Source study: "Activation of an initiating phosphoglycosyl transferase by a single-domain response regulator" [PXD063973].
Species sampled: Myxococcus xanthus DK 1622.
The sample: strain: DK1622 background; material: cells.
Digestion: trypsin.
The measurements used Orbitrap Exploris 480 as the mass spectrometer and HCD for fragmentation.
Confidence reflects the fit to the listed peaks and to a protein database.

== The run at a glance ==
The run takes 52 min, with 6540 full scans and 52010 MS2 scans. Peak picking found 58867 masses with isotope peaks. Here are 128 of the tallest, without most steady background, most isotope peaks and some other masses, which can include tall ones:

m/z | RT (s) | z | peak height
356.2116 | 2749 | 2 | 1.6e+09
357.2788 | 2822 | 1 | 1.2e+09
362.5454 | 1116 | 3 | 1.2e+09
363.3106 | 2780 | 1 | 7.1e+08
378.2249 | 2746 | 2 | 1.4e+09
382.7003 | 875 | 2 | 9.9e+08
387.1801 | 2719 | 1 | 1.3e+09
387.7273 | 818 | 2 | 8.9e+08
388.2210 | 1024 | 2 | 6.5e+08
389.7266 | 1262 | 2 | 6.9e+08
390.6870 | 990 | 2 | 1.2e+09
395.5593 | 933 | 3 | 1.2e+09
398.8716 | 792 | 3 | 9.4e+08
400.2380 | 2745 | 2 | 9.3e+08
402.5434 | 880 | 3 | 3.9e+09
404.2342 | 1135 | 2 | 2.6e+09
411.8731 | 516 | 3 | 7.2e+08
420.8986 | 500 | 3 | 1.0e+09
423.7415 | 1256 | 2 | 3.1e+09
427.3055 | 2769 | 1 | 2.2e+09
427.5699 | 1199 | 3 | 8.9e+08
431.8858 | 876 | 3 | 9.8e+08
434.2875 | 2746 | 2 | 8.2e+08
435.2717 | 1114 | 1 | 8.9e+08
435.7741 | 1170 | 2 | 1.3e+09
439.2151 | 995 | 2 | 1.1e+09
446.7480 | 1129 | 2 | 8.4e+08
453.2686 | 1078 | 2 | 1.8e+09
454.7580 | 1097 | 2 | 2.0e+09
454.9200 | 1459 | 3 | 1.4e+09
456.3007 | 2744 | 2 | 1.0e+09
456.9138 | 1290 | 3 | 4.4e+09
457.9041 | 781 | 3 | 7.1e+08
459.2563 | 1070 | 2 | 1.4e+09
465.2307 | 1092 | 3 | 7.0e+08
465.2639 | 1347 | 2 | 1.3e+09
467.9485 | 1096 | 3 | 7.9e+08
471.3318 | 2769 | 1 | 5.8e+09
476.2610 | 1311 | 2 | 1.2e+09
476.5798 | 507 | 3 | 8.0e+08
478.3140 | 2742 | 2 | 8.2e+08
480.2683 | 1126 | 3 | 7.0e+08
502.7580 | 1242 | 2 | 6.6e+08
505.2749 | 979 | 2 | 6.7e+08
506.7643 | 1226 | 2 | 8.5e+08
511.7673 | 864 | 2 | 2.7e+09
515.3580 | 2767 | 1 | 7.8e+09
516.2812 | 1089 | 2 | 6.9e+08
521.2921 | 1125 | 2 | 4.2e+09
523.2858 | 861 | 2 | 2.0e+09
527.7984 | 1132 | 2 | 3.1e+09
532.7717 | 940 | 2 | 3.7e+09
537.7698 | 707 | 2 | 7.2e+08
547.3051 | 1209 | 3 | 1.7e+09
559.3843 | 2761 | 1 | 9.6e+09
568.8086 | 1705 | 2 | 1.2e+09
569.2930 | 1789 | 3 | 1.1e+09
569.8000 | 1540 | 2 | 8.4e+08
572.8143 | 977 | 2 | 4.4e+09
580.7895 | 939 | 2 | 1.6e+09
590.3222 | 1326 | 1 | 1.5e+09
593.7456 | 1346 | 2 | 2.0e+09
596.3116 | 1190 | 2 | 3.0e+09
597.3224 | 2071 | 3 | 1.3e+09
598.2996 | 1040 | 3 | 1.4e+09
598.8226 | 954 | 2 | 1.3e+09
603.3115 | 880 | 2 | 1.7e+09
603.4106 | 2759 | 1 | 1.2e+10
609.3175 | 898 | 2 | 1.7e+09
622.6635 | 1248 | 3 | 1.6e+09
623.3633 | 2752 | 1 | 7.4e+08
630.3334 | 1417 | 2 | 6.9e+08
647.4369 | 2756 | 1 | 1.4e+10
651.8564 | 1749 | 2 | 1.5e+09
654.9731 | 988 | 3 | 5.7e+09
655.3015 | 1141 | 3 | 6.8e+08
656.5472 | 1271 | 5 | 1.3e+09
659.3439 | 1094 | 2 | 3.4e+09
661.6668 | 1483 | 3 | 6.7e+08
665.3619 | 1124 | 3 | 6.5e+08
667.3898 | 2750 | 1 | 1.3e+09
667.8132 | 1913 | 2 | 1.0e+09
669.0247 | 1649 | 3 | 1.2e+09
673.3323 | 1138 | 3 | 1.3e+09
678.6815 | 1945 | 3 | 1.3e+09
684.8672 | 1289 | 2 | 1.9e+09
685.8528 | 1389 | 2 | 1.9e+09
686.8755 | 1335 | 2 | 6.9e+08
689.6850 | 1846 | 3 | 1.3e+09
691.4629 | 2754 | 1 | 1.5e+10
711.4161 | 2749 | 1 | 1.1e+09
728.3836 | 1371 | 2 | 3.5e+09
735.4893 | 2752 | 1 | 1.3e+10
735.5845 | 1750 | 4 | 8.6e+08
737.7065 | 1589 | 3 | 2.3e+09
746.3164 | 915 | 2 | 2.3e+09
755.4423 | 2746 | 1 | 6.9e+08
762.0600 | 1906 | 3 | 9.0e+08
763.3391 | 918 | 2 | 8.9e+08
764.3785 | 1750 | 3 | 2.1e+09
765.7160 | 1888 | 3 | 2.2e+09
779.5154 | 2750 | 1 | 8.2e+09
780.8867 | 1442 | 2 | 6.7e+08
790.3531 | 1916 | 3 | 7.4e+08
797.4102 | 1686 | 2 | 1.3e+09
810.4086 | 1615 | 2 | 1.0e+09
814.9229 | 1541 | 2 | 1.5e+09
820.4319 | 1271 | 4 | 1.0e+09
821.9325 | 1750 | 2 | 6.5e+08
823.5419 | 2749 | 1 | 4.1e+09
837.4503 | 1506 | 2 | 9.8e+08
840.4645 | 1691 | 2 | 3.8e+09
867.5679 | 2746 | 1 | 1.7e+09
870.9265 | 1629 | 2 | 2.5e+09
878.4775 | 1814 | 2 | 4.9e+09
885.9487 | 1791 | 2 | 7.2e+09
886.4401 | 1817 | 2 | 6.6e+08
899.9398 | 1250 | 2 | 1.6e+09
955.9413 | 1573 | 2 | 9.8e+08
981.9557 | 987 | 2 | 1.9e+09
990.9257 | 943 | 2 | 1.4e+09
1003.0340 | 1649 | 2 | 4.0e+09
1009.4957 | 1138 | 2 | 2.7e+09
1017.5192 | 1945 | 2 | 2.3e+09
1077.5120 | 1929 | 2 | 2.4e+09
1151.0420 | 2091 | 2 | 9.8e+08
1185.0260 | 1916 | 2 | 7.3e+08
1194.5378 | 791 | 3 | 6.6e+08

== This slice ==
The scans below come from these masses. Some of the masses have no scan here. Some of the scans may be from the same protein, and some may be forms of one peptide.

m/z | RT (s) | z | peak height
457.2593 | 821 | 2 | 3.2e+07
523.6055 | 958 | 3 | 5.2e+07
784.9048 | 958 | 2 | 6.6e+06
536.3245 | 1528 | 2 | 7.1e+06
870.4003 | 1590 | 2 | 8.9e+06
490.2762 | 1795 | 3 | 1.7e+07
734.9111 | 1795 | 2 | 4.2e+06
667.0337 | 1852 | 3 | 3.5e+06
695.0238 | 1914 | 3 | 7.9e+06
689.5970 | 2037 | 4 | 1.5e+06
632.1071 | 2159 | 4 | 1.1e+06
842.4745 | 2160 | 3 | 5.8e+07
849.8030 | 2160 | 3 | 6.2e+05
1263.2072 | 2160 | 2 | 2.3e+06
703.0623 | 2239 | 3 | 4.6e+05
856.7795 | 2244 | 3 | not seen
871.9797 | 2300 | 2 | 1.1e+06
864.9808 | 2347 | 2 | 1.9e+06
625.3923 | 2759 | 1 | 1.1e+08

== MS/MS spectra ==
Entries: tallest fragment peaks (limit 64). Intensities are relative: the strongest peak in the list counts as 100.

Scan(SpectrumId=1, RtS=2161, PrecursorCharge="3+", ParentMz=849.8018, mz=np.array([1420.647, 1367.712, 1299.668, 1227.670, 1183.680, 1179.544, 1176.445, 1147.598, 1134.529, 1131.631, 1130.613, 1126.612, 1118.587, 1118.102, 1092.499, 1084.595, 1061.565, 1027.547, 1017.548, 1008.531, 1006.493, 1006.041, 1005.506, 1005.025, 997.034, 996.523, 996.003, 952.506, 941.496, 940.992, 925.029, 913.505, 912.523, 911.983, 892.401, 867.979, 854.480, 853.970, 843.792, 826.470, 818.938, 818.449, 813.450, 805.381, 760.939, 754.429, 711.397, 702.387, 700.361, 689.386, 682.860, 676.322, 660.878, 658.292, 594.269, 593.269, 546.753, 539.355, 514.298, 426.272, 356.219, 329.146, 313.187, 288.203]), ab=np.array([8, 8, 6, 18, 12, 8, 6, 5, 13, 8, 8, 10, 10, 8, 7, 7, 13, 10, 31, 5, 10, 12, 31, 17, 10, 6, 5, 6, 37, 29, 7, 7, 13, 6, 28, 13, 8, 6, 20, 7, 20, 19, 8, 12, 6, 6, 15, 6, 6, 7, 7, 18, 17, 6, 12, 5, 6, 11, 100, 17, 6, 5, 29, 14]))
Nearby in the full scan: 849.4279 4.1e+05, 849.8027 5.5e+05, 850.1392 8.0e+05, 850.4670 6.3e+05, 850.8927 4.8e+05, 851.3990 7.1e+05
Best match: no reliable match

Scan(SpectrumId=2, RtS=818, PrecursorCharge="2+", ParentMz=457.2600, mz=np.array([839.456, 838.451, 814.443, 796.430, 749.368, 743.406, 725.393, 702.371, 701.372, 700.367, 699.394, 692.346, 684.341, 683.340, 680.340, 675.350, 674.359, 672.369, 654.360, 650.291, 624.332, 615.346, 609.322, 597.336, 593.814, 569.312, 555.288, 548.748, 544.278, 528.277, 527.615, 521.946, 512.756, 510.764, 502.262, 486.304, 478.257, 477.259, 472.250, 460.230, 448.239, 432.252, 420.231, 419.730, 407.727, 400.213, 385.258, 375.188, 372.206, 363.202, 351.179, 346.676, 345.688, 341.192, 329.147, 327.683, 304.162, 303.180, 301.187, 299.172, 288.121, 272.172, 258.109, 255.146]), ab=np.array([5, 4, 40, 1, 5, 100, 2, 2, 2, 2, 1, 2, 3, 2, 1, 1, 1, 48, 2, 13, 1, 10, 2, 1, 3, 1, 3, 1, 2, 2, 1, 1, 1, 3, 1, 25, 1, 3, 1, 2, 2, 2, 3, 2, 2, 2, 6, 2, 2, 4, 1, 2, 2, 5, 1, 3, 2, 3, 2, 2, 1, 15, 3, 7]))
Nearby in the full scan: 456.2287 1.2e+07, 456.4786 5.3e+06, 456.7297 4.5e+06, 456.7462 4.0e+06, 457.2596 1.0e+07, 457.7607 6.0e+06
Best match: VAAGETLPR 99%
Explained peaks: {"y2": 272.172, "y3": 385.258, "y4": 486.304, "y5": 615.346, "y6": 672.369, "y7": 743.406, "y7^2": 372.206, "y8": 814.443, "y8^2": 407.727, "b4": 299.172, "y2-NH3": 255.146, "y5-H2O": 597.336, "y6-H2O": 654.360, "y6-H2O^2": 327.683, "y7-H2O": 725.393, "y7-H2O^2": 363.202, "y8-H2O": 796.430, "b7-H2O": 624.332, "internal AGE": 258.109, "internal GET": 288.121, "internal AAGE": 329.147}
Likely interfering peptide: NKPHVNIGTIGHVDHGK, 4+, precursor 456.49. Ions: y3 341.192, b4 477.259, y5 555.288, y6 692.346, y7 749.368

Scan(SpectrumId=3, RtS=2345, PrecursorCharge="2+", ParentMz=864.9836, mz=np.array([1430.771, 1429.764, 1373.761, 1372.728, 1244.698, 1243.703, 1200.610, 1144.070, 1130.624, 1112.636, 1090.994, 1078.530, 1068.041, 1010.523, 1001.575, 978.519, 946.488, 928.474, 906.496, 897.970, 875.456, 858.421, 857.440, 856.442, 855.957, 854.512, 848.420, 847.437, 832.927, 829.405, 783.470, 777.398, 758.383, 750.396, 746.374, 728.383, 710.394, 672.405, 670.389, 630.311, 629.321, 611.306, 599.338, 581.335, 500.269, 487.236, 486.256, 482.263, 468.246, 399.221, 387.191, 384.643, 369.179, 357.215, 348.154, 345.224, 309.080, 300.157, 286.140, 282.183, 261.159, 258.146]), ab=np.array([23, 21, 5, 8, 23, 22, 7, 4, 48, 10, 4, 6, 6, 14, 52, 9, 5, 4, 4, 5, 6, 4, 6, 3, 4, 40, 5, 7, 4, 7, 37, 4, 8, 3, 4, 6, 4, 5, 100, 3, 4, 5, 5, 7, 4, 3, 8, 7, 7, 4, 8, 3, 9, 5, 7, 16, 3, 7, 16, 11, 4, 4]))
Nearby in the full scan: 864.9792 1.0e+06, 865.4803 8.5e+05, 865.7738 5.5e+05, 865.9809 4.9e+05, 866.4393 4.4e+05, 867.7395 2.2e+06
Best match: VTVGELEFAIPLDAVR 99%
Explained peaks: {"y3": 345.224, "y6": 670.389, "y7": 783.470, "y8": 854.512, "y9": 1001.575, "y10": 1130.624, "y11": 1243.703, "y12": 1372.728, "y13": 1429.764, "b4": 357.215, "b5": 486.256, "b6": 599.338, "b7": 728.383, "b8": 875.456, "b9": 946.488, "b3-H2O": 282.183, "b5-H2O": 468.246, "b6-H2O": 581.335, "b8-H2O": 857.440, "b9-H2O": 928.474, "internal TVG": 258.146, "internal VGE": 286.140, "internal GEL": 300.157, "internal EFA": 348.154, "internal VGEL": 399.221, "y11 M+1": 1244.698, "y13 M+1": 1430.771}

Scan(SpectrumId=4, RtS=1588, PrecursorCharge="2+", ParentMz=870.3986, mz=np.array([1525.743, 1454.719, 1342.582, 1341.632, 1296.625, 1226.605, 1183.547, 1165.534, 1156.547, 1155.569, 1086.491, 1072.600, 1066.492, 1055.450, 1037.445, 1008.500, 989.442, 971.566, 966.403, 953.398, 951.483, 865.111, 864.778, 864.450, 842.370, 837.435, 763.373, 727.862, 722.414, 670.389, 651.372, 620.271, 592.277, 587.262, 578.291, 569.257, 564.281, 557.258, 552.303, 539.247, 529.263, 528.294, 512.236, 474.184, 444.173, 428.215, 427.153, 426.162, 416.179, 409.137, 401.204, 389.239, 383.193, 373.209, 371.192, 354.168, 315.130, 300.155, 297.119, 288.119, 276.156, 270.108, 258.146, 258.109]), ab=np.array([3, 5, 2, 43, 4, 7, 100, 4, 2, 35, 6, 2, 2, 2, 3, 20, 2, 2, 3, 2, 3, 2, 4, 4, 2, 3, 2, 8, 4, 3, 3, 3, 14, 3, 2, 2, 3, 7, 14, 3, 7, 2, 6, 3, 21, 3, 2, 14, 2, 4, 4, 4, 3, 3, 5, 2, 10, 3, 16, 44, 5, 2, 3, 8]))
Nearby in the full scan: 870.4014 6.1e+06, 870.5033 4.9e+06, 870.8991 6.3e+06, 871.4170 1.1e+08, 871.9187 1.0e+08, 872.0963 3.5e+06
Best match: EGQEIPPFYDSMQAK 99%
Explained peaks: {"y5": 564.281, "y7": 842.370, "y8": 989.442, "y9": 1086.491, "y10": 1183.547, "y10^2": 592.277, "y11": 1296.625, "b3": 315.130, "b4": 444.173, "b5": 557.258, "y10-H2O": 1165.534, "b3-H2O": 297.119, "b4-H2O": 426.162, "b5-H2O": 539.247, "a4": 416.179, "a5": 529.263, "internal QE": 258.109, "internal QEI": 371.192, "internal GQEI": 428.215, "internal PPFYD": 620.271}
Likely interfering peptide: SEALNAFGNDAVYIEK, 2+, precursor 870.92. Ions: y2 276.156, b3 288.119, y3 389.239, b4 401.204, y4 552.303, y5 651.372, y6 722.414, y7 837.435, y8 951.483, y9 1008.500, y10 1155.569, y11 1226.605

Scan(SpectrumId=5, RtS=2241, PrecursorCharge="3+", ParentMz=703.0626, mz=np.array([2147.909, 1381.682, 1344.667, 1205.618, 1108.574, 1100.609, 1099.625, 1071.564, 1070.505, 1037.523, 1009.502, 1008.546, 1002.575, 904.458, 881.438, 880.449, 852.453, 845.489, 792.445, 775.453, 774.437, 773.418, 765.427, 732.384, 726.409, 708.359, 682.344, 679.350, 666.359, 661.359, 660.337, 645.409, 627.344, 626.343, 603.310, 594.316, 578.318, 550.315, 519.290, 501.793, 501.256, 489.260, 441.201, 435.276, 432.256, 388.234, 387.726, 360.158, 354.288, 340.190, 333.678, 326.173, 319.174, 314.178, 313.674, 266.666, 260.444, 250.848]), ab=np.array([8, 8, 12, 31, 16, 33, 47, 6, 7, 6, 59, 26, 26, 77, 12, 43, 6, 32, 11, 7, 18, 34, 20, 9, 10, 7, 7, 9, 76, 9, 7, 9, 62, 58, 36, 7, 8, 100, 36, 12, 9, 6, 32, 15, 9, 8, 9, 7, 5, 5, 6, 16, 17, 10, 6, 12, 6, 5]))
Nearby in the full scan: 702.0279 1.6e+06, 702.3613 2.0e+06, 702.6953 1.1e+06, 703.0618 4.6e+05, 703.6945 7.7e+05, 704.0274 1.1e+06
Best match: HLALPLEAYPPLLTFQQR 99%
Explained peaks: {"y5": 679.350, "y6": 792.445, "y8": 1002.575, "y8^2": 501.793, "y9": 1099.625, "y9^2": 550.315, "b4": 435.276, "b5^2": 266.666, "b6": 645.409, "b7": 774.437, "b7^2": 387.726, "b8": 845.489, "b9": 1008.546, "b14^2": 765.427}

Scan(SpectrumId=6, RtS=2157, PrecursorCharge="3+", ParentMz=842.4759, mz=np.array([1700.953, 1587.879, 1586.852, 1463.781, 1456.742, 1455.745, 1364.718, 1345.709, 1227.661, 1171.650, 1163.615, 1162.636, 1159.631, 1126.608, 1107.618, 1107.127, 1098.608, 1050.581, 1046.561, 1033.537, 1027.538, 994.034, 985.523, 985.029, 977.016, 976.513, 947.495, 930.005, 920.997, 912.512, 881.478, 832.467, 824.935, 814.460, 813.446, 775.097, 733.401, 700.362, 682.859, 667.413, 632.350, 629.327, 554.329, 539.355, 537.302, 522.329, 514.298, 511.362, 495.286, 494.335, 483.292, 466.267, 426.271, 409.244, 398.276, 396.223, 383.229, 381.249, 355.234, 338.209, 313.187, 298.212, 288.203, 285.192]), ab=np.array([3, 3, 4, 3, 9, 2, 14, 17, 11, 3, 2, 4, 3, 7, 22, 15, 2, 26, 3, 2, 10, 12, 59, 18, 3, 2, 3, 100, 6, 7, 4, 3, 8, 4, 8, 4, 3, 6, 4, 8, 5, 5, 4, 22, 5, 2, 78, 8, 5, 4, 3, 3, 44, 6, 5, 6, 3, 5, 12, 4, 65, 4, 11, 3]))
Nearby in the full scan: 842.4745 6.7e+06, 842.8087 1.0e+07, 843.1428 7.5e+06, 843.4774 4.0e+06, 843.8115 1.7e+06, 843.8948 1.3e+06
Best match: ALQLLQPLGQVHTVDVLADPEIR 99%
Explained peaks: {"y2": 288.203, "y4": 514.298, "y5": 629.327, "y6": 700.362, "y7": 813.446, "y8": 912.512, "y9": 1027.538, "y10": 1126.608, "y11": 1227.661, "y12": 1364.718, "y12^2": 682.859, "y13": 1463.781, "y15^2": 824.935, "y16^2": 881.478, "y17^2": 930.005, "y18^2": 994.034, "y19^2": 1050.581, "y20^2": 1107.127, "b3": 313.187, "b4": 426.271, "b5": 539.355, "b6": 667.413, "y17-H2O^2": 920.997, "y18-H2O^2": 985.029, "y18-NH3^2": 985.523, "y20-NH3^2": 1098.608, "y21-NH3^2": 1162.636, "b4-NH3": 409.244, "b5-NH3": 522.329, "a3": 285.192, "a4": 398.276, "a5": 511.362, "internal LQL": 355.234, "internal QPLG": 396.223, "internal QLLQ": 483.292, "internal PLGQVH": 632.350}

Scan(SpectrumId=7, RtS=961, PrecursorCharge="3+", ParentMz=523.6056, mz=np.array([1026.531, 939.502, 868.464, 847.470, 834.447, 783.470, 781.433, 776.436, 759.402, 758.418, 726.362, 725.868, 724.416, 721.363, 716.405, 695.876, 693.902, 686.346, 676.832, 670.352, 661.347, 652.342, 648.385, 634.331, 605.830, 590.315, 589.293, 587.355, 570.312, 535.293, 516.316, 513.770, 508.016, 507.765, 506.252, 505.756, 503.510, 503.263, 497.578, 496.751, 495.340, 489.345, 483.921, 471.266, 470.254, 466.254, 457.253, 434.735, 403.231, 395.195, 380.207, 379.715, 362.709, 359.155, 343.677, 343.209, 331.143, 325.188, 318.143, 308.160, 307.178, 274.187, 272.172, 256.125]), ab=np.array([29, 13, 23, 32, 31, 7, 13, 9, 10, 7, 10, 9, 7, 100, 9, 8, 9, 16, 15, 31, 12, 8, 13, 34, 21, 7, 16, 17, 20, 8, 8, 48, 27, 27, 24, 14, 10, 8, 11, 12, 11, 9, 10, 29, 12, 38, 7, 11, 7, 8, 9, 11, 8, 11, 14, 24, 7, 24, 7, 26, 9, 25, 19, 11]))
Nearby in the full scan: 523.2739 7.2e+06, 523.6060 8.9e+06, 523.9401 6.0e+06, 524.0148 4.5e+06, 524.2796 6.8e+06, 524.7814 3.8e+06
Best match: TQEAISASGHAIEVR 99%
Explained peaks: {"y2": 274.187, "y3": 403.231, "y4": 516.316, "y5": 587.355, "y6": 724.416, "y6^2": 362.709, "y7": 781.433, "y8": 868.464, "y8^2": 434.735, "y9": 939.502, "y9^2": 470.254, "y10": 1026.531, "y10^2": 513.770, "y11^2": 570.312, "y12^2": 605.830, "y13^2": 670.352, "b3": 359.155, "y13-H2O^2": 661.347, "y14-NH3^2": 725.868}

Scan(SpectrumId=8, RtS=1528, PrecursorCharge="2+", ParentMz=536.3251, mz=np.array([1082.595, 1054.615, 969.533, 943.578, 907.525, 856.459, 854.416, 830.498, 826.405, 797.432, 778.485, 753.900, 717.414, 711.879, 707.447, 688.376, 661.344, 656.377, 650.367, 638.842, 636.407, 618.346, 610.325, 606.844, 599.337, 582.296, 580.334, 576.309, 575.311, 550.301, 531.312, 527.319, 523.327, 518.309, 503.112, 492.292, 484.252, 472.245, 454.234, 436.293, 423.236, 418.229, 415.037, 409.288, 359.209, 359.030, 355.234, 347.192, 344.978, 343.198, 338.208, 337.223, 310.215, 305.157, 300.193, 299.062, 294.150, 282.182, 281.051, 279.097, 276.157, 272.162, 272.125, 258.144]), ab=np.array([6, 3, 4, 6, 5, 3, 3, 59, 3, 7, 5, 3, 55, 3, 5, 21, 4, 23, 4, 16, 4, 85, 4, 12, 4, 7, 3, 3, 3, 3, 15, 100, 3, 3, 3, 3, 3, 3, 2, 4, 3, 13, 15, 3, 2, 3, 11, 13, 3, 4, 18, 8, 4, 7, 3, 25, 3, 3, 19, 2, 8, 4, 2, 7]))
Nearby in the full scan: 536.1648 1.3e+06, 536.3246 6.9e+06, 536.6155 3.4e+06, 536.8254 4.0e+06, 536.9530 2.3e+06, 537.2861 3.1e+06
Best match: QLLVSLAAEK 99%
Explained peaks: {"y2": 276.157, "y3": 347.192, "y4": 418.229, "y5": 531.312, "y6": 618.346, "y7": 717.414, "y7^2": 359.209, "y8": 830.498, "y9": 943.578, "b3": 355.234, "y2-H2O": 258.144, "b3-H2O": 337.223, "b3-NH3": 338.208, "b4-H2O": 436.293, "b5-H2O": 523.327, "b6-H2O": 636.407, "b7-H2O": 707.447, "b8-H2O": 778.485, "b9-H2O": 907.525, "precursor-H2O^2": 527.319, "internal AAE": 272.125, "internal SLA": 272.162, "internal LVS-H2O": 282.182, "internal LVS": 300.193, "internal SLAA": 343.198}

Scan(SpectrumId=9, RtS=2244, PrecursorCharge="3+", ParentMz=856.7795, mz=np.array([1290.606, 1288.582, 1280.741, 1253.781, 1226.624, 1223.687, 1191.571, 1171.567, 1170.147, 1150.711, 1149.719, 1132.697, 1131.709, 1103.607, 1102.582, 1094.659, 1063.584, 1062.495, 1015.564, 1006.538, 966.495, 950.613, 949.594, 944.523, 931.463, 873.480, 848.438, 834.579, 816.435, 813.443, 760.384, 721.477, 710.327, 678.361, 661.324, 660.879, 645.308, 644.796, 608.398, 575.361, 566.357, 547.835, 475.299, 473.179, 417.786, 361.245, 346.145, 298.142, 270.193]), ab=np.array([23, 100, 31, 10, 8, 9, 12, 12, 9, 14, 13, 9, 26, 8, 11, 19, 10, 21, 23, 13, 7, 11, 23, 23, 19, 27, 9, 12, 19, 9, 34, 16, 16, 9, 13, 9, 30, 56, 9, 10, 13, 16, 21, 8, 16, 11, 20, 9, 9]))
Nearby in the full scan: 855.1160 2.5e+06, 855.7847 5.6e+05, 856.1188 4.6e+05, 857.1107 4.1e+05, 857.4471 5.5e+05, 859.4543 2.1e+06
Best match: LRPAAVLLDLSMPEMDGDEVLQR 90%
Explained peaks: {"y7": 816.435, "y8": 931.463, "y9": 1062.495, "y11": 1288.582, "y11^2": 644.796, "y12^2": 710.327, "b2": 270.193, "b6": 608.398, "b7": 721.477, "b7^2": 361.245, "b8": 834.579, "b8^2": 417.786, "b9": 949.594, "b9^2": 475.299, "b11": 1149.719, "b11^2": 575.361, "b12": 1280.741, "b11-H2O": 1131.709, "b11-NH3": 1132.697, "b11-H2O^2": 566.357, "internal PEMD": 473.179}

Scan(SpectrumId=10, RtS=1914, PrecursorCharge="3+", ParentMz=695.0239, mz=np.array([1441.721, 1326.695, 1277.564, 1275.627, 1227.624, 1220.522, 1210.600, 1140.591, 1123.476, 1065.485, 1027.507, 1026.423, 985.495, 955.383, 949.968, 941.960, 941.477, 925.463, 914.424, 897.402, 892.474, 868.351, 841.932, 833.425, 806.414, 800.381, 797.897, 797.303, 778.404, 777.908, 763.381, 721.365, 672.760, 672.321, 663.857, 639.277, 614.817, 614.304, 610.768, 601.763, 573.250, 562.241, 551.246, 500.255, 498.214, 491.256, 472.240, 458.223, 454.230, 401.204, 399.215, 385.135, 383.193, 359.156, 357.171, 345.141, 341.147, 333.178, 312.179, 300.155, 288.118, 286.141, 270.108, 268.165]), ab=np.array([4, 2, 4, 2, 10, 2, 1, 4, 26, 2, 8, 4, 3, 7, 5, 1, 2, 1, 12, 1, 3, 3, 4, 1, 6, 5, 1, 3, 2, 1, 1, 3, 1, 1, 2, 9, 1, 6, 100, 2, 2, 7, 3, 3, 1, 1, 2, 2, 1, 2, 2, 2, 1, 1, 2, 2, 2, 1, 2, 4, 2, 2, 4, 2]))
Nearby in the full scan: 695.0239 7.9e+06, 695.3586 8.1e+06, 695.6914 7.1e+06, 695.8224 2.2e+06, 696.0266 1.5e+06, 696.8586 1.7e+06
Best match: LADTAGLDVSLLNWNTSHR 99%
Explained peaks: {"y2": 312.179, "y3": 399.215, "y4": 500.255, "y5": 614.304, "y6": 800.381, "y7": 914.424, "y8": 1027.507, "y9": 1140.591, "y10": 1227.624, "y11": 1326.695, "y11^2": 663.857, "y12": 1441.721, "y12^2": 721.365, "y13^2": 777.908, "y14^2": 806.414, "y15^2": 841.932, "y17^2": 949.968, "y18^2": 985.495, "b3": 300.155, "b4": 401.204, "b5": 472.240, "y7-NH3": 897.402, "y10-NH3": 1210.600, "y14-NH3^2": 797.897, "y15-NH3^2": 833.425, "b4-H2O": 383.193, "b5-H2O": 454.230, "b10-H2O": 925.463, "internal ADT-H2O": 270.108, "internal GLD": 286.141, "internal ADT": 288.118, "internal DTAG": 345.141, "internal ADTA": 359.156, "y13^2 M+1": 778.404}

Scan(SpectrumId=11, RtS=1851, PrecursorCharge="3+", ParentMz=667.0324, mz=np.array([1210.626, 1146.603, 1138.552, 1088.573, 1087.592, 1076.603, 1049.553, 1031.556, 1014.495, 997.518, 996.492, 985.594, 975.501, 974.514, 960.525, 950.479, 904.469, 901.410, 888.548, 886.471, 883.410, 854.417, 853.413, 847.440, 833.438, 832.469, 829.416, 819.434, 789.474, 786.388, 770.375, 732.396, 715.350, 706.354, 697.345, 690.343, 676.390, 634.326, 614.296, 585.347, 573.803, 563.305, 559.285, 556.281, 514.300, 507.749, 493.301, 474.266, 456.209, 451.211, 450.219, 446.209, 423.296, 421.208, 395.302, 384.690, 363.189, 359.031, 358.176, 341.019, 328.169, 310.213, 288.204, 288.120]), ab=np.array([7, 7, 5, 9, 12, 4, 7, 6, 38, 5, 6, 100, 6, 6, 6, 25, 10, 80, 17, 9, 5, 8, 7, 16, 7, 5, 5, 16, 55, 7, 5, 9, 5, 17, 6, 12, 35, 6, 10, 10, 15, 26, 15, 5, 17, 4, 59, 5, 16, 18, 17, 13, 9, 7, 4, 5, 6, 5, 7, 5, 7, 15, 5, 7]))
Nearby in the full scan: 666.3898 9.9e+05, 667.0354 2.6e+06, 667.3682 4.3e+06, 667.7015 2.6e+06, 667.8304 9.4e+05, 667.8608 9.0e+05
Best match: MKADPATADIPVIIISSEK 99%
Explained peaks: {"y3": 363.189, "y4": 450.219, "y5": 563.305, "y6": 676.390, "y7": 789.474, "y8": 888.548, "y9": 985.594, "y9^2": 493.301, "b4": 446.209, "b6": 614.296, "b7": 715.350, "b7^2": 358.176, "b8": 786.388, "b9": 901.410, "b9^2": 451.211, "b10": 1014.495, "b10^2": 507.749, "b11^2": 556.281, "b12": 1210.626, "b7-H2O": 697.345, "b8-H2O^2": 384.690, "b9-H2O": 883.410, "b10-H2O": 996.492, "internal TAD": 288.120, "internal IPV": 310.213, "internal IPVI": 423.296, "internal PATAD": 456.209}
Likely interfering peptide: GMPVMIFPEGTR, 2+, precursor 667.83. Ions: y5 559.285, y6 706.354, y7 819.434, y8 950.479, y9 1049.553, y10 1146.603

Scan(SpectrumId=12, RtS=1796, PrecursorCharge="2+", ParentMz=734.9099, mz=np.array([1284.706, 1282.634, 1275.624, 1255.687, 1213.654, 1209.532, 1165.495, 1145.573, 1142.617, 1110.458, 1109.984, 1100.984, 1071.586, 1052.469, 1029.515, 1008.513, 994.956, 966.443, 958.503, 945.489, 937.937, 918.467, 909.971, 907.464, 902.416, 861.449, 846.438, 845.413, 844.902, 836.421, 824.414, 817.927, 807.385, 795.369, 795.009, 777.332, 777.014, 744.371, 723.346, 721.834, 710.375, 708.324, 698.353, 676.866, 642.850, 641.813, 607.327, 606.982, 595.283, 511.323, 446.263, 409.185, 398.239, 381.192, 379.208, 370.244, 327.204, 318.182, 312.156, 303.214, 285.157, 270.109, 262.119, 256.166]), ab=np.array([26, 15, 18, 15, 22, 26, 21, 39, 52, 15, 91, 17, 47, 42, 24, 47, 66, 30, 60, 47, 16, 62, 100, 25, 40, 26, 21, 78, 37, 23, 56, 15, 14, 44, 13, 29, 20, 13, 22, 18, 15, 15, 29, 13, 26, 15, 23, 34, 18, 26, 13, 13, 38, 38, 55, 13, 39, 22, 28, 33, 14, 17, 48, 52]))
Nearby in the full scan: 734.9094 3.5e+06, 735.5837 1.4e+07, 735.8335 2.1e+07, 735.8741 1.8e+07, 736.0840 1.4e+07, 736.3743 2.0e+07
Best match: ALAAALLFHDEGLK 99%
Explained peaks: {"y4": 446.263, "y6": 698.353, "y7": 845.413, "y8": 958.503, "y9": 1071.586, "y10": 1142.617, "y11": 1213.654, "y11^2": 607.327, "y12": 1284.706, "y12^2": 642.850, "b3": 256.166, "b4": 327.204, "b5": 398.239, "b6": 511.323, "a5": 370.244}
Likely interfering peptide: GFGFIAQDDGGADVFC(cam)HHTAIQTDGFR, 4+, precursor 735.58. Ions: b3 262.119, y3 379.208, b4 409.185, y5 595.283, y6 723.346, y7 836.421, y8 907.464, y9 1008.513, y10 1145.573, y11 1282.634

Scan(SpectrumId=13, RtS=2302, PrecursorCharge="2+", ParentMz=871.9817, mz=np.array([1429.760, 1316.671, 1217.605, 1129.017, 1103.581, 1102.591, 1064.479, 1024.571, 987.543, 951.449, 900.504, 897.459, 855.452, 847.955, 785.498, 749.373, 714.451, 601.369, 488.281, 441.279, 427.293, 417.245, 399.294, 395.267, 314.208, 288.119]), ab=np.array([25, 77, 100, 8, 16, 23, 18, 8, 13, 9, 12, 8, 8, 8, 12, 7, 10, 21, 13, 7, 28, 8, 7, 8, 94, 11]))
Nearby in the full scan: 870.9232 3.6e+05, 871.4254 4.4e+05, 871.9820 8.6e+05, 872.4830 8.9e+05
Best match: SLLLVDDSDAILALER 99%
Explained peaks: {"y3": 417.245, "y4": 488.281, "y5": 601.369, "y6": 714.451, "y7": 785.498, "y8": 900.504, "y9": 987.543, "y10": 1102.591, "y11": 1217.605, "y12": 1316.671, "y13": 1429.760, "b3": 314.208, "b4": 427.293, "a4": 399.294}

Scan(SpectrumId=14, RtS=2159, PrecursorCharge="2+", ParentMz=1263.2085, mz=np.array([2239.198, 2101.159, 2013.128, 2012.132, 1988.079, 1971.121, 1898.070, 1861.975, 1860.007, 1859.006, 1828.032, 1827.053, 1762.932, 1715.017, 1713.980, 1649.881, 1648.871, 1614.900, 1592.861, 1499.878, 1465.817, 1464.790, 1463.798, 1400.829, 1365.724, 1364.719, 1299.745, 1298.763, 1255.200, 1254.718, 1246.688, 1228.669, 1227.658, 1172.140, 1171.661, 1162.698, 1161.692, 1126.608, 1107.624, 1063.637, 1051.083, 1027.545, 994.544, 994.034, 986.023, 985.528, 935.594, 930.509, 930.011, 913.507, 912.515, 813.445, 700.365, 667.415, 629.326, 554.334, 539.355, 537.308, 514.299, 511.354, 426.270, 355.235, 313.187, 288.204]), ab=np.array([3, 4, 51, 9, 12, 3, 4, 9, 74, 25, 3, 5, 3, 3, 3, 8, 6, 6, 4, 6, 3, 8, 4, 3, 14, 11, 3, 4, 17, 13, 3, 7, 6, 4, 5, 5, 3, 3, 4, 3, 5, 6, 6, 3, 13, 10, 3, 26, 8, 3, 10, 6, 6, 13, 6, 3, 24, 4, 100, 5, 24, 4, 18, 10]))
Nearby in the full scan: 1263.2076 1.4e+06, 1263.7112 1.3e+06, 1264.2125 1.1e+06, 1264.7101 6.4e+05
The same neutral mass as scan 6, in a different charge state and at about the same time. Shared peaks include scan 6's y8, y9, y10, y11, y12, y13, y17^2 and y18^2.
Best match: ALQLLQPLGQVHTVDVLADPEIR 99%
Explained peaks: {"y2": 288.204, "y4": 514.299, "y5": 629.326, "y6": 700.365, "y7": 813.445, "y8": 912.515, "y9": 1027.545, "y10": 1126.608, "y11": 1227.658, "y12": 1364.719, "y13": 1463.798, "y15": 1648.871, "y17": 1859.006, "y17^2": 930.011, "y18^2": 994.034, "b3": 313.187, "b4": 426.270, "b5": 539.355, "b6": 667.415, "b11": 1161.692, "b12": 1298.763, "b19": 2012.132, "y18-NH3^2": 985.528, "internal LQL": 355.235, "y18-NH3^2 M+1": 986.023, "y18^2 M+1": 994.544, "y11 M+1": 1228.669, "y12 M+1": 1365.724, "y13 M+1": 1464.790, "y15 M+1": 1649.881}

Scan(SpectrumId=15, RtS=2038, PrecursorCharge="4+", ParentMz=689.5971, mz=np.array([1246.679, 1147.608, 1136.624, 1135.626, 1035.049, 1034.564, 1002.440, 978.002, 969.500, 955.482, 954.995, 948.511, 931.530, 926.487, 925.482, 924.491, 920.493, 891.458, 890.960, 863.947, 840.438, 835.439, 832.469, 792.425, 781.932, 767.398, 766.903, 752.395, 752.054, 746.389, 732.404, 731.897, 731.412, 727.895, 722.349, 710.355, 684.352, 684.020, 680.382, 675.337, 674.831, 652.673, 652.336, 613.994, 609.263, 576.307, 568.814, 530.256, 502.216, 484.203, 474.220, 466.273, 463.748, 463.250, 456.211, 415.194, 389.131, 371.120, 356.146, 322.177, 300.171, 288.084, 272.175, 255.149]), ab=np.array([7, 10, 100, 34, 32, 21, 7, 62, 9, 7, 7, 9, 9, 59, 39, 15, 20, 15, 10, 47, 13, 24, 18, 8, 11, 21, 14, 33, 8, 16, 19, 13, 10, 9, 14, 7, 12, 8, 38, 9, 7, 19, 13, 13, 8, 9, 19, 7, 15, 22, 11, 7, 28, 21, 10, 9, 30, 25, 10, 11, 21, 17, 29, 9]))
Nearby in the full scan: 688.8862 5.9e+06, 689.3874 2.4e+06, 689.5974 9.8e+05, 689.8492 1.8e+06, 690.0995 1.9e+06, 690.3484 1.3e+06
Best match: DGDTLWLDLGSGAHAVTDVTFRPPSK 99%
Explained peaks: {"y6": 731.412, "y7": 832.469, "y8": 931.530, "y8^2": 466.273, "y10": 1147.608, "y11": 1246.679, "y13^2": 727.895, "y16^2": 835.439, "y17^2": 863.947, "y17^3": 576.307, "y18^2": 920.493, "y18^3": 613.994, "y19^2": 978.002, "y19^3": 652.336, "y21^3": 752.054, "b3": 288.084, "b4": 389.131, "b5": 502.216, "y19-NH3^2": 969.500, "b4-H2O": 371.120, "b5-H2O": 484.203, "a5": 474.220, "y19^3 M+1": 652.673}

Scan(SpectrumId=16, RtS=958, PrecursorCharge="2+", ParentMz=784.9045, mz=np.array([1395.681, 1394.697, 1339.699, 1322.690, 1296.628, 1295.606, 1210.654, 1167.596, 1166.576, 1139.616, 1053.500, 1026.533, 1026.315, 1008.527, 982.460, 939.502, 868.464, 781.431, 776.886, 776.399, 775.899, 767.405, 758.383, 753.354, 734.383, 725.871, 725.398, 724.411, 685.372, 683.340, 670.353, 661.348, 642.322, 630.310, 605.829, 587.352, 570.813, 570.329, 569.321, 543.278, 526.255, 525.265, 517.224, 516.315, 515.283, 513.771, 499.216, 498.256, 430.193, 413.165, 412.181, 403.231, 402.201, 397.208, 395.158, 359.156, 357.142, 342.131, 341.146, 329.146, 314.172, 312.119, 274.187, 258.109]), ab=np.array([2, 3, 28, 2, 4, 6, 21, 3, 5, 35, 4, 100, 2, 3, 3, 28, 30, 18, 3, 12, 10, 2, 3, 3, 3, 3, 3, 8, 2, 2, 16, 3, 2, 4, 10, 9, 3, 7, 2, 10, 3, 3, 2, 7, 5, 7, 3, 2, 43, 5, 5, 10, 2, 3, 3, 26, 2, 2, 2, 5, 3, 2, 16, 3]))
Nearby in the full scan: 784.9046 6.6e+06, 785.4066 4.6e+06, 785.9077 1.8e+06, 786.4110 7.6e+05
Same neutral mass as scan 7, at another charge and at about the same time. The peaks in common include that scan's y6, y7, y8, y9, y10, y10^2, y12^2 and y13^2.
Best match: TQEAISASGHAIEVR 99%
Explained peaks: {"y2": 274.187, "y3": 403.231, "y4": 516.315, "y5": 587.352, "y6": 724.411, "y7": 781.431, "y8": 868.464, "y9": 939.502, "y10": 1026.533, "y10^2": 513.771, "y11": 1139.616, "y12": 1210.654, "y12^2": 605.829, "y13": 1339.699, "y13^2": 670.353, "y14^2": 734.383, "b3": 359.156, "b4": 430.193, "b5": 543.278, "b6": 630.310, "b10": 982.460, "b11": 1053.500, "b12": 1166.576, "b14": 1394.697, "y5-NH3": 570.329, "y10-H2O": 1008.527, "y13-H2O^2": 661.348, "y14-NH3^2": 725.871, "b3-H2O": 341.146, "b3-NH3": 342.131, "b4-H2O": 412.181, "b4-NH3": 413.165, "b5-H2O": 525.265, "b5-NH3": 526.255, "b7-H2O": 683.340, "a4": 402.201, "a5": 515.283, "precursor-H2O^2": 775.899, "precursor-NH3^2": 776.399, "internal QE": 258.109, "internal EAI": 314.172, "internal QEA": 329.146}

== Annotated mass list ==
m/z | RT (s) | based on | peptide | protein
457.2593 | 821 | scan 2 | VAAGETLPR | accC
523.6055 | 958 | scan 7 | TQEAISASGHAIEVR | accC
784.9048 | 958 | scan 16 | TQEAISASGHAIEVR | accC
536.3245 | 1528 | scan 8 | QLLVSLAAEK | accC
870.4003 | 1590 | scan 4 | EGQEIPPFYDSMQAK | accC
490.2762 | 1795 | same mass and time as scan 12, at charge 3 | ALAAALLFHDEGLK | accC
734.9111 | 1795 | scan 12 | ALAAALLFHDEGLK | accC
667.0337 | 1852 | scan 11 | MKADPATADIPVIIISSEK | Response regulator/chemotaxis protein CheW (Q1CZK6)
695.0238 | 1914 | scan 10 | LADTAGLDVSLLNWNTSHR | accC
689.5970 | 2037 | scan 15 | DGDTLWLDLGSGAHAVTDVTFRPPSK | accC
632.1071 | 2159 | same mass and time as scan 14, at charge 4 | ALQLLQPLGQVHTVDVLADPEIR | Glutaredoxin (Q1DAS0)
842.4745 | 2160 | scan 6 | ALQLLQPLGQVHTVDVLADPEIR | Glutaredoxin (Q1DAS0)
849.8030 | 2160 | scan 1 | no label | -
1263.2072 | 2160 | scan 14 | ALQLLQPLGQVHTVDVLADPEIR | Glutaredoxin (Q1DAS0)
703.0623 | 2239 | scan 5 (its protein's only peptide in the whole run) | HLALPLEAYPPLLTFQQR | Chalcone/stilbene synthase family protein (Q1CXW7) (rests on one peptide)
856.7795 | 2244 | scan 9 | LRPAAVLLDLSMPEMDGDEVLQR | Response regulator/chemotaxis protein CheW (Q1CZK6)
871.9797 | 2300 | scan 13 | SLLLVDDSDAILALER | Response regulator/chemotaxis protein CheW (Q1CZK6)
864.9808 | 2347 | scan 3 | VTVGELEFAIPLDAVR | Response regulator/chemotaxis protein CheW (Q1CZK6)
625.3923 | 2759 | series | likely an ethoxylated polymer, one of a series 44.026 Da apart in neutral mass | -

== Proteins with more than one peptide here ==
- Scans 2, 4, 7, 8, 10, 12, 15 and 16: 7 peptides of Acetyl-CoA carboxylase, biotin carboxylase (accC, Q1DG58). These scans cover residues 317-340, 376-390, 464-496, 559-584 and 653-662 of its 664 residues.
- Scans 3, 9, 11 and 13: 4 peptides of Response regulator/chemotaxis protein CheW (MXAN_6032, Q1CZK6). These scans cover residues 5-20, 45-86 and 135-150 of its 288 residues.